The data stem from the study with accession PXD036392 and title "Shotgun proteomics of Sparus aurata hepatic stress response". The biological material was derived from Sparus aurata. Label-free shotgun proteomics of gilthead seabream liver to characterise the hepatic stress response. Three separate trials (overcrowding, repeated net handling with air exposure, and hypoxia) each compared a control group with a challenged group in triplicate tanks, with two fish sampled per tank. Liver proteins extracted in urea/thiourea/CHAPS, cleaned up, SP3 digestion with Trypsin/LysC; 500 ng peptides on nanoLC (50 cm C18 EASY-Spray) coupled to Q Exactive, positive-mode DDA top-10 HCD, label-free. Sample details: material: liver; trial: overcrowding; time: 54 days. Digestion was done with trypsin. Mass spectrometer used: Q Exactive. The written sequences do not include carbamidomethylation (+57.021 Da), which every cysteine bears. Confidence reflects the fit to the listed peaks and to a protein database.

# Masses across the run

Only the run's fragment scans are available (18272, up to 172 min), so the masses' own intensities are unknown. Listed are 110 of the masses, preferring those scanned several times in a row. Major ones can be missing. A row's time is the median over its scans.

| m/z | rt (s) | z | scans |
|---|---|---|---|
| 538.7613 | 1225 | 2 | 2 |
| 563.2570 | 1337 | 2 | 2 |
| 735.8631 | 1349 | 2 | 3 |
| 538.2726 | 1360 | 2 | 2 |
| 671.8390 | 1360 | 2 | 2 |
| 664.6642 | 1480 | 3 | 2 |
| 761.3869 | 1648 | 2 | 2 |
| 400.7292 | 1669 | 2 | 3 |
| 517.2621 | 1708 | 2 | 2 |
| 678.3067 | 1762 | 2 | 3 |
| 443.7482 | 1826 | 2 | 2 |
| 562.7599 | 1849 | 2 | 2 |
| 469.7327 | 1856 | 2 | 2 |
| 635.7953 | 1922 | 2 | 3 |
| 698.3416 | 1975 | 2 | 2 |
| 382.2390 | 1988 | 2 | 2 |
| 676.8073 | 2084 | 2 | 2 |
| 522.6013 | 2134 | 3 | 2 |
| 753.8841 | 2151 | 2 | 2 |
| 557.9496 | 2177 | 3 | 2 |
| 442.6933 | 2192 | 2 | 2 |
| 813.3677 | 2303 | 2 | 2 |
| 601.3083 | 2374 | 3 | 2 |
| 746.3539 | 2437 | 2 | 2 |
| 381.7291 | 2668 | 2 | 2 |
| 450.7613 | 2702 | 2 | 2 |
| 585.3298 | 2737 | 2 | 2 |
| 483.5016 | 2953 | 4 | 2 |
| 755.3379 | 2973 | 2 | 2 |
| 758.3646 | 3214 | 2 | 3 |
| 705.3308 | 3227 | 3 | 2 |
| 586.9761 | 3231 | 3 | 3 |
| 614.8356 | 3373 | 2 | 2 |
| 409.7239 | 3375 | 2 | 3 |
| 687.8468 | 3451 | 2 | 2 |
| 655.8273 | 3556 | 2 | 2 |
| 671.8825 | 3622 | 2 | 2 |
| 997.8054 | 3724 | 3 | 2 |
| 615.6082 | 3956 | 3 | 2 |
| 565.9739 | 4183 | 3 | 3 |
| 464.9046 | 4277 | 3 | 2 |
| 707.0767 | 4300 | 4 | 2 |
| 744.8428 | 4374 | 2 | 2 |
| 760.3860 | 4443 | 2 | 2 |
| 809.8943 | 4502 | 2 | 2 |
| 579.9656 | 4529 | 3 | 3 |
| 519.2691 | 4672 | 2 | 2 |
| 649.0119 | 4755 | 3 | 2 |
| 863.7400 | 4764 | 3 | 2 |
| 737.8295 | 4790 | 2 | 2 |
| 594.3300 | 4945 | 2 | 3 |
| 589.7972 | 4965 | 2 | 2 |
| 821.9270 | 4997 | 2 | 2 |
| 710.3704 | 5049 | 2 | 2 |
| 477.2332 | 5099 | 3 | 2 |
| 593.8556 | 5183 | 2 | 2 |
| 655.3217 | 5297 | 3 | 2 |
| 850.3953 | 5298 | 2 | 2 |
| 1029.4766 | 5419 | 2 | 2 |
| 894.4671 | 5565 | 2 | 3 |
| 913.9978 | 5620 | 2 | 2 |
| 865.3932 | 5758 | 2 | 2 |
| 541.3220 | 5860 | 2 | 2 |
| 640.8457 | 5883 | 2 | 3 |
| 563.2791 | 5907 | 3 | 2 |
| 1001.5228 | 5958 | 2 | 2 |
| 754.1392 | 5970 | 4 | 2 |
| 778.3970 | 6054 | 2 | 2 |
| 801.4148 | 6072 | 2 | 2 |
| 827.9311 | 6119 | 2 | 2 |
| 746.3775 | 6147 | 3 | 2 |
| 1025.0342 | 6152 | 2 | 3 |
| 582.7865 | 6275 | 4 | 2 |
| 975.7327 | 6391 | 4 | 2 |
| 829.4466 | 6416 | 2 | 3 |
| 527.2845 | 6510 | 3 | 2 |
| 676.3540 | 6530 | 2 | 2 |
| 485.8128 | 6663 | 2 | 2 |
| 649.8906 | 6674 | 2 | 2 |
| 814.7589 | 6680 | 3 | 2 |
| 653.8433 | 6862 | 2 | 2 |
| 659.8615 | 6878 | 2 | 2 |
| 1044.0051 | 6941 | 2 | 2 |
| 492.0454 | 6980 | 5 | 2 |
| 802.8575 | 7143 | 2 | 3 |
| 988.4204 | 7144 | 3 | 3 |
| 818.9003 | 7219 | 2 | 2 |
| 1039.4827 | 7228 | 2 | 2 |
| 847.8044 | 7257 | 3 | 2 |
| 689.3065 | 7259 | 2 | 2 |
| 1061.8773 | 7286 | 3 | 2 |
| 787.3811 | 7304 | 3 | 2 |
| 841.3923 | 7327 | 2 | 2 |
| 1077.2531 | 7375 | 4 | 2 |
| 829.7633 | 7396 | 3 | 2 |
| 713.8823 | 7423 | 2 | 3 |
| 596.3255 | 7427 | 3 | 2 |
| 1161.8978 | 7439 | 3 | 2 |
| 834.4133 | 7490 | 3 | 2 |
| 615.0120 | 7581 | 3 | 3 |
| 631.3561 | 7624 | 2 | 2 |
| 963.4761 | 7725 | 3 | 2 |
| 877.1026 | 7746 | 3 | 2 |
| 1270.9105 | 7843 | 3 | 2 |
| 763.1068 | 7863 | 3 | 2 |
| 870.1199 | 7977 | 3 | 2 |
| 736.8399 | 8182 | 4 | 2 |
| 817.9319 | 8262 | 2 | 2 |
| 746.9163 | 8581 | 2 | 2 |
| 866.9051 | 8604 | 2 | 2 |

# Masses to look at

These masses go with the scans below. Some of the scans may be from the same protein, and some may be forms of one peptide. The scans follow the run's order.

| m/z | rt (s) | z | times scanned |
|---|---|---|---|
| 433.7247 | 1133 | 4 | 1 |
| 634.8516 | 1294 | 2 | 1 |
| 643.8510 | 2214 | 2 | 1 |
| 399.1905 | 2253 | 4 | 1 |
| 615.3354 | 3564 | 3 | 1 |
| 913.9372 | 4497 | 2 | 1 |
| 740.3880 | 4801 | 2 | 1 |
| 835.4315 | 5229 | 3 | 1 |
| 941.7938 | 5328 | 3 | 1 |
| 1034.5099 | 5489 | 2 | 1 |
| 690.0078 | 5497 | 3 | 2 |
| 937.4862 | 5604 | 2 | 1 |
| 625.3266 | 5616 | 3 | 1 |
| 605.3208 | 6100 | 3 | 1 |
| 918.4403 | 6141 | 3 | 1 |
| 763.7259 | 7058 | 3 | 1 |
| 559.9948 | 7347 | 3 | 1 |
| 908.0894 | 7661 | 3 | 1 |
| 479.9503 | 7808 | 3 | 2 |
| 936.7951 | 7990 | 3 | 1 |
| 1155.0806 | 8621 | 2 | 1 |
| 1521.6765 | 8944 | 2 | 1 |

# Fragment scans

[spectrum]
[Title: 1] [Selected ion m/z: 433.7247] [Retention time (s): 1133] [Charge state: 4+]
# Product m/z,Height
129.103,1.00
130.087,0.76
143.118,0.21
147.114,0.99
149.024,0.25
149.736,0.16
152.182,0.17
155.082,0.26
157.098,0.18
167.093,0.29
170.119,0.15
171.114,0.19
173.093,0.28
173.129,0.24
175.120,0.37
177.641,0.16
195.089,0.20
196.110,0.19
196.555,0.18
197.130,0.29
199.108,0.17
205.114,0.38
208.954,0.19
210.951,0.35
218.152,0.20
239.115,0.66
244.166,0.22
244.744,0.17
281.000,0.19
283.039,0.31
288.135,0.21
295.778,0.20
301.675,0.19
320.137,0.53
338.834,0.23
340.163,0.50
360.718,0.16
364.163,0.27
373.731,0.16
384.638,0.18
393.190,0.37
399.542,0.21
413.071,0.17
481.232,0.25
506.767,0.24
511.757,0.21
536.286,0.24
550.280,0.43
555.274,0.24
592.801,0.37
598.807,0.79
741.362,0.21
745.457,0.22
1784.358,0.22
Ion assignments: 147.114: y1 +K, 218.152: y2 +A, 506.767: y9^2, 550.280: y10^2 +S, 598.807: y11^2 +P, 399.542: y11^3, 239.115: b2 +TH, 340.163: b3 +T, 536.286: b5 +PV, 129.103: y1-H2O, 130.087: y1-NH3
Peptide: THTPVPSHRPETSSAK
How sure: high
Protein: Long-chain specific acyl-CoA dehydrogenase, mitochondrial (ACADL, A0A671WYB1)

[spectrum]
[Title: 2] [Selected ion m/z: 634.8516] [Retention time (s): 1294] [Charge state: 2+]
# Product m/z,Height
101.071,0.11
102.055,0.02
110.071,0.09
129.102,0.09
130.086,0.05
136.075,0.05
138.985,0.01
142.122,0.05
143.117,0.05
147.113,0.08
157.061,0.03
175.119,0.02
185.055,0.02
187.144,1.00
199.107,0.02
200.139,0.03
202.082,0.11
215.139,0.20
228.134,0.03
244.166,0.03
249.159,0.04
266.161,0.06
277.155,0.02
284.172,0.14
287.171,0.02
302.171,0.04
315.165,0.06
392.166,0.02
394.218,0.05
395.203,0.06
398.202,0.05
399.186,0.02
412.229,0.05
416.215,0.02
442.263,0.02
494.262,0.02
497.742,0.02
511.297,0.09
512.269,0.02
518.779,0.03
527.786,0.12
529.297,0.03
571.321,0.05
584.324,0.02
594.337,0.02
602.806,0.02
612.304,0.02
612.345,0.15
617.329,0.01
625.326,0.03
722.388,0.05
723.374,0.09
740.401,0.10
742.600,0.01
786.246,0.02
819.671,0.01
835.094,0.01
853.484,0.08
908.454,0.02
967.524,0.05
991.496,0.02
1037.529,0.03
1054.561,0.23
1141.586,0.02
Ion assignments: 147.113: y1 +K, 284.172: y2 +H, 412.229: y3 +Q, 511.297: y4 +V, 612.345: y5 +T, 740.401: y6 +Q, 853.484: y7 +L, 967.524: y8 +N, 1054.561: y9 +S, 527.786: y9^2, 584.324: y10^2 +I, 215.139: b2 +TI, 302.171: b3 +S, 416.215: b4 +N, 529.297: b5 +L, 129.102: y1-H2O, 130.086: y1-NH3, 266.161: y2-H2O, 394.218: y3-H2O, 395.203: y3-NH3, 594.337: y5-H2O, 722.388: y6-H2O, 723.374: y6-NH3, 1037.529: y9-NH3, 518.779: y9-H2O^2, 398.202: b4-H2O, 399.186: b4-NH3, 512.269: b5-NH3, 187.144: a2, 200.139: internal-NL-CO, 202.082: internal-SN, 228.134: internal-NL, 315.165: internal-ISN, 442.263: internal-LQTV, 101.071: immonium Q, 110.071: immonium H
Peptide: TISNLQTVQHK
How sure: very high
Protein: Long-chain specific acyl-CoA dehydrogenase, mitochondrial (ACADL, A0A671WYB1)

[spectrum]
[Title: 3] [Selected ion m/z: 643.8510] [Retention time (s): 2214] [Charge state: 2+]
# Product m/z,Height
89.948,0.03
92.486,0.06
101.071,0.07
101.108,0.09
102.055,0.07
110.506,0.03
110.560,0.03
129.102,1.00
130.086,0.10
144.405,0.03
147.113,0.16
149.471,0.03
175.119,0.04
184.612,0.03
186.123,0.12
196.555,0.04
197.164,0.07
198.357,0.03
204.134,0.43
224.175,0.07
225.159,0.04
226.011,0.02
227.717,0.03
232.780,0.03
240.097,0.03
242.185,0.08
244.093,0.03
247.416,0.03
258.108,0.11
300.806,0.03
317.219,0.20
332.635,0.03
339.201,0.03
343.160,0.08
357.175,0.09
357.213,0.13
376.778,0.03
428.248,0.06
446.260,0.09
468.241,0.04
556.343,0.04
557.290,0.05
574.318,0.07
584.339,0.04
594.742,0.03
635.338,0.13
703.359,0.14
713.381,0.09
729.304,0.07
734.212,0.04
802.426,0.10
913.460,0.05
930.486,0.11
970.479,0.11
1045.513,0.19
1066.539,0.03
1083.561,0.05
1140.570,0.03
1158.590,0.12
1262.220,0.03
Ion assignments: 147.113: y1 +K, 204.134: y2 +G, 317.219: y3 +L, 446.260: y4 +E, 574.318: y5 +Q, 703.359: y6 +E, 802.426: y7 +V, 930.486: y8 +Q, 1045.513: y9 +D, 1158.590: y10 +L, 242.185: b2 +KL, 357.213: b3 +D, 584.339: b5 +QV, 713.381: b6 +E, 970.479: b8 +QE, 1083.561: b9 +L, 129.102: y1-H2O, 130.086: y1-NH3, 186.123: y2-H2O, 428.248: y4-H2O, 557.290: y5-NH3, 913.460: y8-NH3, 224.175: b2-H2O, 225.159: b2-NH3, 339.201: b3-H2O, 468.241: b4-NH3, 1066.539: b9-NH3, 101.108: a1, 556.343: a5, 635.338: precursor-NH3^2, 240.097: internal-EQ-H2O, 244.093: internal-DQ, 258.108: internal-EQ, 343.160: internal-DQV, 357.175: internal-LDQ, 101.071: immonium Q, 102.055: immonium E
Peptide: KLDQVEQELGK
How sure: very high
Protein: ATP synthase peripheral stalk subunit OSCP, mitochondrial (ATP5O, A0A0F6MX75)

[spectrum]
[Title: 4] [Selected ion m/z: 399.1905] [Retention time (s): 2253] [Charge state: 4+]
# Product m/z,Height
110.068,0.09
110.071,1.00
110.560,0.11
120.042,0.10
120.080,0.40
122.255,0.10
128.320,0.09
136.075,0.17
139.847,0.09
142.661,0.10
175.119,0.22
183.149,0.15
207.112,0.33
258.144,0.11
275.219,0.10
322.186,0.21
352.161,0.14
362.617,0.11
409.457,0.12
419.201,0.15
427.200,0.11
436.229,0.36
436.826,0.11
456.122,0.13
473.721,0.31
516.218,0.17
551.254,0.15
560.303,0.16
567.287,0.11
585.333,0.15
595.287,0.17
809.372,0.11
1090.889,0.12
Ion assignments: 175.119: y1 +R, 322.186: y2 +F, 436.229: y3 +N, 551.254: y4 +D, 595.287: b5, 473.721: b8^2 +HVD, 419.201: y3-NH3, 567.287: a5, 352.161: internal-HVD, 110.071: immonium H, 120.080: immonium F
Peptide: HSEQIHVDPDNFR
How sure: very high
Protein: Ba1 globin, like (HBE1, A0A671UR14)

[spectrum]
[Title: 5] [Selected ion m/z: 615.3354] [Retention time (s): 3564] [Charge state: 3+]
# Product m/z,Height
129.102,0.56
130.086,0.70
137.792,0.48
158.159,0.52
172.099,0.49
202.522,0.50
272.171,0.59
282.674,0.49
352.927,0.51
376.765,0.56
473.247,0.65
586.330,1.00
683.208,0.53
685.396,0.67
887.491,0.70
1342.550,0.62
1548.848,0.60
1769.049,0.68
Ion assignments: 272.171: y2 +PR, 473.247: y4 +SN, 586.330: y5 +L, 685.396: y6 +V, 887.491: y8 +TT, 172.099: b3^2 +KVD
Peptide: KVDQAGSASITTVLSNPR
How sure: high
Protein: N-acyl-aromatic-L-amino acid amidohydrolase (LOC115583304, A0A671TVW0)

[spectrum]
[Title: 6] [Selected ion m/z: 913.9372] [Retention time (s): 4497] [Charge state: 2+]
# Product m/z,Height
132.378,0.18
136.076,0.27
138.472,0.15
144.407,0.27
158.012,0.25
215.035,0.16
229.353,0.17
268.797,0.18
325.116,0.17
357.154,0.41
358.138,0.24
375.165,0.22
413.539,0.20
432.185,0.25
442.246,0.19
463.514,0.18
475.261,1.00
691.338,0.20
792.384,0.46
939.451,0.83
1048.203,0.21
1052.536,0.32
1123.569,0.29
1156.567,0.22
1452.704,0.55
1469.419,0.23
Ion assignments: 475.261: y5, 691.338: y7 +TN(+0.98), 792.384: y8 +T, 939.451: y9 +F, 1052.536: y10 +I, 1123.569: y11 +A, 1452.704: y15, 375.165: b3 +NPY, 432.185: b4 +G, 357.154: b3-H2O, 358.138: b3-NH3, 136.076: immonium Y
Peptide: NPYGNGTAIFTTN(+0.98)GATAR
How sure: high
Protein: Methylmalonate-semialdehyde/malonate-semialdehyde dehydrogenase [acylating], mitochondrial (ALDH6A1, A0A671UE45)

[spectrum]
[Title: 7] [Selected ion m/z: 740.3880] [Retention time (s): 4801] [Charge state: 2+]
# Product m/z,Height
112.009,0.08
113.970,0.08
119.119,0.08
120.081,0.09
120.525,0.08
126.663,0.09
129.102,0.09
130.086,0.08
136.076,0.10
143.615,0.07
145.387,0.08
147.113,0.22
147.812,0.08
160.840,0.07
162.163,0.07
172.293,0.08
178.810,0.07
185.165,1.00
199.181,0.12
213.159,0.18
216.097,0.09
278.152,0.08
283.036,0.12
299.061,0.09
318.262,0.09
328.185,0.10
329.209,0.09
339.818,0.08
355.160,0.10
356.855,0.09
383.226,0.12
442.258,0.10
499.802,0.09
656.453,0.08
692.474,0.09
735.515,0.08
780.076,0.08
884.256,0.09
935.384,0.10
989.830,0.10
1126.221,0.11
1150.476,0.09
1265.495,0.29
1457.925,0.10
Ion assignments: nothing assigned
Peptide: none found

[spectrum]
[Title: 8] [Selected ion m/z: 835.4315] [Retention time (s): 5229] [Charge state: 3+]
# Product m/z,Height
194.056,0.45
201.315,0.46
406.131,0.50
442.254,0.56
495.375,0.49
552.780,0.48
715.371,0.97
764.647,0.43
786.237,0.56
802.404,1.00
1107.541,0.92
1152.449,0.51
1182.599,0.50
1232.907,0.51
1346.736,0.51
Ion assignments: 715.371: y6, 802.404: y7 +S, 1107.541: y10 +FSA, 1182.599: b11-NH3
Peptide: VTSVIYHPSQSVVFSASPDNTIR
How sure: low
Protein: Pre-mRNA-processing factor 19 (PRPF19, A0A671WYI7), if the peptide is right

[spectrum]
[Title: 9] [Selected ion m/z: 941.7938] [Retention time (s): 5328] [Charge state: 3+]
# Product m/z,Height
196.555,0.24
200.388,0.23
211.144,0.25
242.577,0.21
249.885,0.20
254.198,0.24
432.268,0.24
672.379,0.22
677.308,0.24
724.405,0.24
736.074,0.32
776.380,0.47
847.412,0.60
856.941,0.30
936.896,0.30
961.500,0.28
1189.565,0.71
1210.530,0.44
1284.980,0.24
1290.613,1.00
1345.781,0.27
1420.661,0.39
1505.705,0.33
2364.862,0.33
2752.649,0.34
Ion assignments: 677.308: y6, 776.380: y7 +V, 847.412: y8 +A, 1189.565: y12, 1290.613: y13 +T, 1210.530: b11, 1420.661: b13 +PI, 211.144: internal-PI
Peptide: ANSNLIHSEEDPILTGGDIAVNSEAEK
How sure: high
Protein: Metalloendopeptidase (LOC115580129, A0A671UKZ9)

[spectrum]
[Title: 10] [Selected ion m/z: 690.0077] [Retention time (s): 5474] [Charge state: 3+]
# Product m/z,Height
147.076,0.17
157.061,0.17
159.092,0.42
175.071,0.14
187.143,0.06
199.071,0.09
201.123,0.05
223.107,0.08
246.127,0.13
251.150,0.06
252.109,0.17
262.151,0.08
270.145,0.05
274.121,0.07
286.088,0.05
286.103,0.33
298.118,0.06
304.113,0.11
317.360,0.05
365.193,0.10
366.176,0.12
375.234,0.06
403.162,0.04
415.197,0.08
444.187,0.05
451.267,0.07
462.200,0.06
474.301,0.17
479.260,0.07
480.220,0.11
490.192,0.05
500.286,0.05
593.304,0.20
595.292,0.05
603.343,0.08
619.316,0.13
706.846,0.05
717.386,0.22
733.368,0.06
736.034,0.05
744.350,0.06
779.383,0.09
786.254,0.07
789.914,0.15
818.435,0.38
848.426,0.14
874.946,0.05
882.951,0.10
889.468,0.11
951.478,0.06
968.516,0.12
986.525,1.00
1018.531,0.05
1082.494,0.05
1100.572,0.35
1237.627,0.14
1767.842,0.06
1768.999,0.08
Ion assignments: 262.151: y2 +SR, 375.234: y3 +I, 474.301: y4 +V, 603.343: y5 +E, 717.386: y6 +N, 818.435: y7 +T, 889.468: y8 +A, 986.525: y9 +P, 1100.572: y10 +N, 1237.627: y11 +H, 619.316: y11^2, 733.368: y13^2 +DI, 789.914: y14^2 +L, 882.951: y15^2 +W, 175.071: b2 +SS, 304.113: b3 +E, 490.192: b4 +W, 1082.494: b9, 968.516: y9-H2O, 157.061: b2-H2O, 286.103: b3-H2O, 147.076: a2, 462.200: a4, 201.123: internal-IS, 251.150: internal-IH, 252.109: internal-HN, 270.145: internal-PAT, 365.193: internal-IHN, 366.176: internal-DIH, 403.162: internal-SEW, 415.197: internal-WLD, 479.260: internal-LDIH, 480.220: internal-DIHN, 159.092: immonium W
Peptide: SSEWLDIHNPATNEVISR
How sure: very high
Protein: Methylmalonate-semialdehyde/malonate-semialdehyde dehydrogenase [acylating], mitochondrial (ALDH6A1, A0A671UE45)

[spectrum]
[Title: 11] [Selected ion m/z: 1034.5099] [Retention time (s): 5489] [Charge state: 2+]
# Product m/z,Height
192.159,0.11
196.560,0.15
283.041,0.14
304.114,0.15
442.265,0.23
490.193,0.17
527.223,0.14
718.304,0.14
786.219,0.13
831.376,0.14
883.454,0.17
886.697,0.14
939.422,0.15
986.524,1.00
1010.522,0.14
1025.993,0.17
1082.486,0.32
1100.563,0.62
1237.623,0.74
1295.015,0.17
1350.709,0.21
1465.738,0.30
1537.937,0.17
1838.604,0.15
Same neutral mass as scan 10, at another charge and at about the same time. Recurring here: scan 10's b3, b4, b9, y9, y10 and y11.
Ion assignments: 986.524: y9, 1100.563: y10 +N, 1237.623: y11 +H, 1350.709: y12 +I, 1465.738: y13 +D, 304.114: b3 +SSE, 490.193: b4 +W, 718.304: b6 +LD, 1082.486: b9 +IHN, 1025.993: precursor-NH3^2
Peptide: SSEWLDIHNPATNEVISR
How sure: high
Protein: Methylmalonate-semialdehyde/malonate-semialdehyde dehydrogenase [acylating], mitochondrial (ALDH6A1, A0A671UE45)

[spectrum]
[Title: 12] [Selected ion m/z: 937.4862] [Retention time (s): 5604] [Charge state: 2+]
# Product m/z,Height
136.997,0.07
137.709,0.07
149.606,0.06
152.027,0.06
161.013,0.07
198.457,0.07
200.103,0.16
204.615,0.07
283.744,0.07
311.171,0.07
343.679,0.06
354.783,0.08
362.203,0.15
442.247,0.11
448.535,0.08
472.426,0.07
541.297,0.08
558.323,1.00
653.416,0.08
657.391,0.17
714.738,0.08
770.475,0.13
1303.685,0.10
Ion assignments: 362.203: y3 +NTK, 558.323: y5 +PV, 657.391: y6 +V, 770.475: y7 +I, 1303.685: y11, 200.103: b2 +AQ, 541.297: y5-NH3, 311.171: internal-PVN
Peptide: AQNSGLFEQEIVPVNTK
How sure: high
Protein: Acetyl-CoA acyltransferase 1 (ACAA1, A0A671VMM4)

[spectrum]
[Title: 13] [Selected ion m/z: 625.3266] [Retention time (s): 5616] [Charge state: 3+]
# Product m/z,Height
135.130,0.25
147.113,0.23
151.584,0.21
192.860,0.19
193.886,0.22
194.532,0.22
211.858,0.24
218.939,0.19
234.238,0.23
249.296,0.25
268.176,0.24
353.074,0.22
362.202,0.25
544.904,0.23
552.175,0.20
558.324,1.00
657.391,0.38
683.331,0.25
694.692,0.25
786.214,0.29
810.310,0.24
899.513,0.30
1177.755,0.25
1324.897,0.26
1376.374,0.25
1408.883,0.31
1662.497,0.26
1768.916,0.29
The same neutral mass as scan 12, at another charge and at about the same time. Shared peaks include scan 12's y3, y5 and y6.
Ion assignments: 147.113: y1 +K, 362.202: y3 +NT, 558.324: y5 +PV, 657.391: y6 +V, 899.513: y8 +EI
Peptide: AQNSGLFEQEIVPVNTK
How sure: high
Protein: Acetyl-CoA acyltransferase 1 (ACAA1, A0A671VMM4)

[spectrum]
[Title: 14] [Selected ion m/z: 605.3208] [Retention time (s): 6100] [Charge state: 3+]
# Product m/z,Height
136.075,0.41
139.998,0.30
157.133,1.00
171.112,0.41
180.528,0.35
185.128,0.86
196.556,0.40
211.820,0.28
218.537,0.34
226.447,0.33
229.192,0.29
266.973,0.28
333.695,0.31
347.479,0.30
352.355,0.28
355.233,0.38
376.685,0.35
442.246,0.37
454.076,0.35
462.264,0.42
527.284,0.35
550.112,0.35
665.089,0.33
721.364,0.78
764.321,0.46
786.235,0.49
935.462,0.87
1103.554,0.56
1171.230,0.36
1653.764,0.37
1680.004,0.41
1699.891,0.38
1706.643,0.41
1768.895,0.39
Ion assignments: 462.264: y4, 721.364: y6 +CV, 935.462: y8 +DV, 1103.554: y10 +PA, 185.128: b2 +AI, 355.233: b4 +VA, 157.133: a2
Peptide: AIVAIENPADVCVISSR
How sure: high
Protein: Small ribosomal subunit protein uS2 (rpsa, Q4QY71)

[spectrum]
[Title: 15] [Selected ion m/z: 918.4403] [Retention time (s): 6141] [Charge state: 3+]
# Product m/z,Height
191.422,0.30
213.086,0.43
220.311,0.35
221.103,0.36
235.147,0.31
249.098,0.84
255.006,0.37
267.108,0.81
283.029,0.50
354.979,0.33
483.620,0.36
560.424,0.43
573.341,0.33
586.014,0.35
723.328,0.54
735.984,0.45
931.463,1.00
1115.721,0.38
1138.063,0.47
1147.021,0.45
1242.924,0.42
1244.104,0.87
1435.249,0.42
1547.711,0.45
Ion assignments: 573.341: y4, 931.463: y15^2, 1138.063: y19^2, 1244.104: y21^2 +PD, 267.108: b2 +EH, 249.098: b2-H2O
Peptide: EHPDVQGEPIEDLYETVNDREIR
How sure: low
Protein: Lectin, mannose-binding, 1 (LMAN1, A0A671VHL7), if the peptide is right

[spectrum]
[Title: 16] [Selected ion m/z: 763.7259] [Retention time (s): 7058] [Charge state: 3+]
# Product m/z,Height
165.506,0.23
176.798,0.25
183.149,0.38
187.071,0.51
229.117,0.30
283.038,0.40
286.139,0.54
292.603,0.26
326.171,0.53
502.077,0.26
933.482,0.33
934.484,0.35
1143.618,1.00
Ion assignments: 933.482: y9, 1143.618: y11 +PL, 187.071: b2 +GE, 286.139: b3 +V, 229.117: internal-EV, 326.171: internal-PLD, 934.484: y9+i
Peptide: GEVLCSVTTAQPLDAASLSELK
How sure: low
Protein: ATP synthase peripheral stalk subunit OSCP, mitochondrial (ATP5O, A0A0F6MX75), if the peptide is right

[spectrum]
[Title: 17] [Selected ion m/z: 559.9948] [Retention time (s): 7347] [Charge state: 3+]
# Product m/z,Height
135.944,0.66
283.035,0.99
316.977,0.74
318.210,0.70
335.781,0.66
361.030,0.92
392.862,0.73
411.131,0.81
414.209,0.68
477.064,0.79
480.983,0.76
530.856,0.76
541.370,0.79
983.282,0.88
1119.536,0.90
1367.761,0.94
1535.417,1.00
Ion assignments: 541.370: y5
Peptide: NEVAFVIHNLPIIAK
How sure: low
Protein: selenide, water dikinase (SEPHS2, A0A671TV49), if the peptide is right

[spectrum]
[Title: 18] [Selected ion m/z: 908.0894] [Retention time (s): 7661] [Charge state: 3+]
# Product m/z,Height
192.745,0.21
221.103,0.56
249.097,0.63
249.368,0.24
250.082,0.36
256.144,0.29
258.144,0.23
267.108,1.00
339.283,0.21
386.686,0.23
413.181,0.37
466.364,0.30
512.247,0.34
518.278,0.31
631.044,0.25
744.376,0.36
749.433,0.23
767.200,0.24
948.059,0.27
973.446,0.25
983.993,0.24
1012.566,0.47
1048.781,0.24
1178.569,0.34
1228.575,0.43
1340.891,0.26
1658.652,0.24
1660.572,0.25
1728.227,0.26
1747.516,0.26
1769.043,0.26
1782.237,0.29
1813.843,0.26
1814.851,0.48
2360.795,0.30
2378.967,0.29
Ion assignments: 518.278: y4, 744.376: y6 +PE, 1178.569: y9 +YRD, 1813.843: y14, 1228.575: y19^2, 267.108: b2 +EH, 258.144: y2-H2O, 249.097: b2-H2O, 413.181: internal-PWE, 512.247: internal-PWEV, 1814.851: y14+i
Peptide: EHPWEVMPDLYFYRDPEEIEK
How sure: high
Protein: Small ribosomal subunit protein uS2 (rpsa, Q4QY71)

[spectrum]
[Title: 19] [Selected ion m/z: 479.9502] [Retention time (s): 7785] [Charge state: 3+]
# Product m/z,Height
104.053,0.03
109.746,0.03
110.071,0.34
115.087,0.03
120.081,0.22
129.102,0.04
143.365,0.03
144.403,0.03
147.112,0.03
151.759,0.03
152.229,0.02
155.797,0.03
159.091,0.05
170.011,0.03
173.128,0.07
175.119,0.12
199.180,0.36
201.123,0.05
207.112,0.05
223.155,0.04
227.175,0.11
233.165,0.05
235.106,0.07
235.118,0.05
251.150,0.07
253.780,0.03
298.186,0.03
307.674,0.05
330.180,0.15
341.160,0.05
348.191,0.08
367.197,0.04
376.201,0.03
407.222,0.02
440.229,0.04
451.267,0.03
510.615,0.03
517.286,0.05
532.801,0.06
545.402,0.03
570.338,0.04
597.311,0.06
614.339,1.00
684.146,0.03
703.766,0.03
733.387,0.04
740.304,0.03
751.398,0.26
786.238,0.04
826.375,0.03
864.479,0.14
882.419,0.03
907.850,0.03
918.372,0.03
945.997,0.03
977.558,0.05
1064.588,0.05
Ion assignments: 175.119: y1 +R, 517.286: y4 +GWV, 614.339: y5 +P, 307.674: y5^2, 751.398: y6 +H, 376.201: y6^2, 864.479: y7 +L, 977.558: y8 +L, 1064.588: y9 +S, 532.801: y9^2, 227.175: b2 +IL, 597.311: y5-NH3, 199.180: a2, 173.128: internal-SL-CO, 201.123: internal-SL, 207.112: internal-FS-CO, 223.155: internal-LH-CO, 235.106: internal-FS, 235.118: internal-HP, 251.150: internal-LH, 330.180: internal-LFS-H2O, 341.160: internal-PGW, 348.191: internal-LFS, 440.229: internal-PGWV, 451.267: internal-SLLH, 110.071: immonium H, 120.081: immonium F, 159.091: immonium W
Peptide: ILFSLLHPGWVR
How sure: very high
Protein: C-factor-like (LOC115575887, A0A671YXL5)

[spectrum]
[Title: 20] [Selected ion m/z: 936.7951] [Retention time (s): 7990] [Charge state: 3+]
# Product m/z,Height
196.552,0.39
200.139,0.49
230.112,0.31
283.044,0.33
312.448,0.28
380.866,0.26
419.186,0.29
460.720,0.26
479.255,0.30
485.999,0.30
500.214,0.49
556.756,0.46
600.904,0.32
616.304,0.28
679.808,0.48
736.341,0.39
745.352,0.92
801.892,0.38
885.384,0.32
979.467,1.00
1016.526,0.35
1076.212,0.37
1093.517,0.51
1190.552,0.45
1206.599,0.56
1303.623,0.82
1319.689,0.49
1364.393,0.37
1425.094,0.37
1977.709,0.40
Ion assignments: 979.467: y8, 1093.517: y9 +N, 1206.599: y10 +L, 1319.689: y11 +I, 500.214: b8^2, 556.756: b9^2 +I, 745.352: b12^2 +YTL, 801.892: b13^2 +I, 679.808: b11-H2O^2, 736.341: b12-H2O^2, 230.112: internal-QT
Peptide: CKDDELTHIYTLILNPDQTYEVK
How sure: high
Protein: Calreticulin (calr3b, A0A671YW03)

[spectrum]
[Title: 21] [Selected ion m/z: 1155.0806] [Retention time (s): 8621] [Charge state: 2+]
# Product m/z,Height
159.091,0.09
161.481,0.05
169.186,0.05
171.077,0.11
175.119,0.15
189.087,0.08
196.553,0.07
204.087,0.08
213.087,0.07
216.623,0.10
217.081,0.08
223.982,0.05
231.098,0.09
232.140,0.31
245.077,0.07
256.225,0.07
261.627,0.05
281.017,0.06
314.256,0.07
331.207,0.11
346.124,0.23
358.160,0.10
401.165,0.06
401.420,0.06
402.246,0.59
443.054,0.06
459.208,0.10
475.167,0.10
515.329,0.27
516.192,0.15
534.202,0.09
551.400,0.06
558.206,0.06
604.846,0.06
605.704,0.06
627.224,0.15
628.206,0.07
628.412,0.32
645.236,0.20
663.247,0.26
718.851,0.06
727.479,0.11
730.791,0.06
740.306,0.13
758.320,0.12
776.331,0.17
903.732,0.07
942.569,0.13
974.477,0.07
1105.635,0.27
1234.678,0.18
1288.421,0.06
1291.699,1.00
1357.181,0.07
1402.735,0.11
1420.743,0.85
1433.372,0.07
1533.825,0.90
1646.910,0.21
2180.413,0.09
Ion assignments: 175.119: y1 +R, 232.140: y2 +G, 331.207: y3 +V, 402.246: y4 +A, 515.329: y5 +I, 628.412: y6 +L, 727.479: y7 +V, 942.569: y9 +NT, 1105.635: y10 +Y, 1234.678: y11 +E, 1291.699: y12 +G, 1420.743: y13 +E, 1533.825: y14 +I, 1646.910: y15 +I, 189.087: b2 +ST, 534.202: b5 +ETD, 663.247: b6 +E, 776.331: b7 +I, 1402.735: y13-H2O, 171.077: b2-H2O, 401.165: b4-H2O, 516.192: b5-H2O, 645.236: b6-H2O, 758.320: b7-H2O, 213.087: internal-TE-H2O, 217.081: internal-TD, 231.098: internal-TE, 245.077: internal-DE, 346.124: internal-ETD, 358.160: internal-DEI, 459.208: internal-TDEI, 475.167: internal-ETDE
Peptide: STETDEIIEGEYNTVLIAVGR
How sure: very high
Protein: thioredoxin-disulfide reductase (NADPH) (TXNRD3, A0A671UZH0)

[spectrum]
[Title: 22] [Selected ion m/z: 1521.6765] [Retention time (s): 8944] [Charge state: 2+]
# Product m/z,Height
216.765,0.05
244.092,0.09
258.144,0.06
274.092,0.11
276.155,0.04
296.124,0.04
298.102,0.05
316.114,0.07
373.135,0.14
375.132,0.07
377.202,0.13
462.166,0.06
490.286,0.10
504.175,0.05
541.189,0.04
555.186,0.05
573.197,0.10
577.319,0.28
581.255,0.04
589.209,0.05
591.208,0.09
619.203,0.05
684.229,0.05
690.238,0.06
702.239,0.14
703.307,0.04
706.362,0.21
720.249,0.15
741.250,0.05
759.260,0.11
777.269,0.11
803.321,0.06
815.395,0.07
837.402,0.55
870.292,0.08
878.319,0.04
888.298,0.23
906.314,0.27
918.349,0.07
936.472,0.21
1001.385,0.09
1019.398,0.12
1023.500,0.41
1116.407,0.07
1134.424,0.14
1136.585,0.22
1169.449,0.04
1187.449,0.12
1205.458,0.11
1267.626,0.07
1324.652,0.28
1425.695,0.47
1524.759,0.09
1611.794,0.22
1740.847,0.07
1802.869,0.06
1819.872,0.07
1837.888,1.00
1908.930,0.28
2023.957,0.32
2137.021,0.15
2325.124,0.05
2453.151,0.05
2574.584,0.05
Ion assignments: 276.155: y2 +EK, 377.202: y3 +T, 490.286: y4 +L, 577.319: y5 +S, 706.362: y6 +E, 837.402: y7 +M, 936.472: y8 +V, 1023.500: y9 +S, 1136.585: y10 +L, 1267.626: y11 +M, 1324.652: y12 +G, 1425.695: y13 +T, 1524.759: y14 +V, 1611.794: y15 +S, 1740.847: y16 +E, 1837.888: y17 +P, 1908.930: y18 +A, 2023.957: y19 +D, 2137.021: y20 +I, 462.166: b5, 591.208: b6 +E, 720.249: b7 +E, 777.269: b8 +G, 906.314: b9 +E, 1019.398: b10 +I, 1134.424: b11 +D, 1205.458: b12 +A, 258.144: y2-H2O, 1819.872: y17-H2O, 573.197: b6-H2O, 702.239: b7-H2O, 759.260: b8-H2O, 888.298: b9-H2O, 1001.385: b10-H2O, 1116.407: b11-H2O, 1187.449: b12-H2O, 878.319: a9, 244.092: internal-GGE, 298.102: internal-GEE-H2O, 316.114: internal-GEE, 373.135: internal-GGEE, 375.132: internal-MGGE
Peptide: TDMGGEEGEIDAPESVTGMLSVMESLTEK
How sure: very high
Protein: C-factor-like (LOC115575887, A0A671YXL5)

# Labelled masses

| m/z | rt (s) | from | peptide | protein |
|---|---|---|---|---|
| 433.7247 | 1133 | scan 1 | THTPVPSHRPETSSAK | ACADL |
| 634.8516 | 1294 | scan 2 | TISNLQTVQHK | ACADL |
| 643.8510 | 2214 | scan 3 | KLDQVEQELGK | ATP5O |
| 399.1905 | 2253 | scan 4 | HSEQIHVDPDNFR | HBE1 |
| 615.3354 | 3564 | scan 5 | KVDQAGSASITTVLSNPR | N-acyl-aromatic-L-amino acid amidohydrolase (A0A671TVW0) |
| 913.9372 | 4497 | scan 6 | NPYGNGTAIFTTN(+0.98)GATAR | ALDH6A1 |
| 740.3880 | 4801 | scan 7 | unknown | - |
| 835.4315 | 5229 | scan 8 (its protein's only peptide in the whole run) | VTSVIYHPSQSVVFSASPDNTIR (uncertain) | PRPF19, if the peptide is right (rests on one peptide) |
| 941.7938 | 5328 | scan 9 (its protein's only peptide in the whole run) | ANSNLIHSEEDPILTGGDIAVNSEAEK | Metalloendopeptidase (A0A671UKZ9) (rests on one peptide) |
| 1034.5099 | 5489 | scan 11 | SSEWLDIHNPATNEVISR | ALDH6A1 |
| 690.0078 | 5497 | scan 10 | SSEWLDIHNPATNEVISR | ALDH6A1 |
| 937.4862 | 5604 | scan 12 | AQNSGLFEQEIVPVNTK | ACAA1 |
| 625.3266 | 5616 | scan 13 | AQNSGLFEQEIVPVNTK | ACAA1 |
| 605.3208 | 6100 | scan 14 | AIVAIENPADVCVISSR | rpsa |
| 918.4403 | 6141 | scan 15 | EHPDVQGEPIEDLYETVNDREIR (uncertain) | LMAN1, if the peptide is right |
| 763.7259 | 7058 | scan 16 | GEVLCSVTTAQPLDAASLSELK (uncertain) | ATP5O, if the peptide is right |
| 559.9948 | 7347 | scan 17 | NEVAFVIHNLPIIAK (uncertain) | SEPHS2, if the peptide is right |
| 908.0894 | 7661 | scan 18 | EHPWEVMPDLYFYRDPEEIEK | rpsa |
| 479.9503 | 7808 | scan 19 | ILFSLLHPGWVR | C-factor-like (A0A671YXL5) |
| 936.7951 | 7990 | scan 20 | CKDDELTHIYTLILNPDQTYEVK | calr3b |
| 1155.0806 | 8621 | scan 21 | STETDEIIEGEYNTVLIAVGR | TXNRD3 |
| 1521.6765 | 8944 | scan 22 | TDMGGEEGEIDAPESVTGMLSVMESLTEK | C-factor-like (A0A671YXL5) |

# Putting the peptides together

- Scans 1 and 2: 2 peptides of Long-chain specific acyl-CoA dehydrogenase, mitochondrial (ACADL, A0A671WYB1). These scans cover residues 29-44 and 325-335 of its 432 residues.
- Scans 6, 10 and 11: 2 peptides of Methylmalonate-semialdehyde/malonate-semialdehyde dehydrogenase [acylating], mitochondrial (ALDH6A1, A0A671UE45). These scans cover residues 43-60 and 431-448 of its 525 residues.
- Scans 14 and 18: 2 peptides of Small ribosomal subunit protein uS2 (rpsa, Q4QY71). These scans cover residues 64-80 and 192-212 of its 304 residues.
- Scans 19 and 22: 2 peptides of C-factor-like (LOC115575887, A0A671YXL5). These scans cover residues 201-241 of its 256 residues.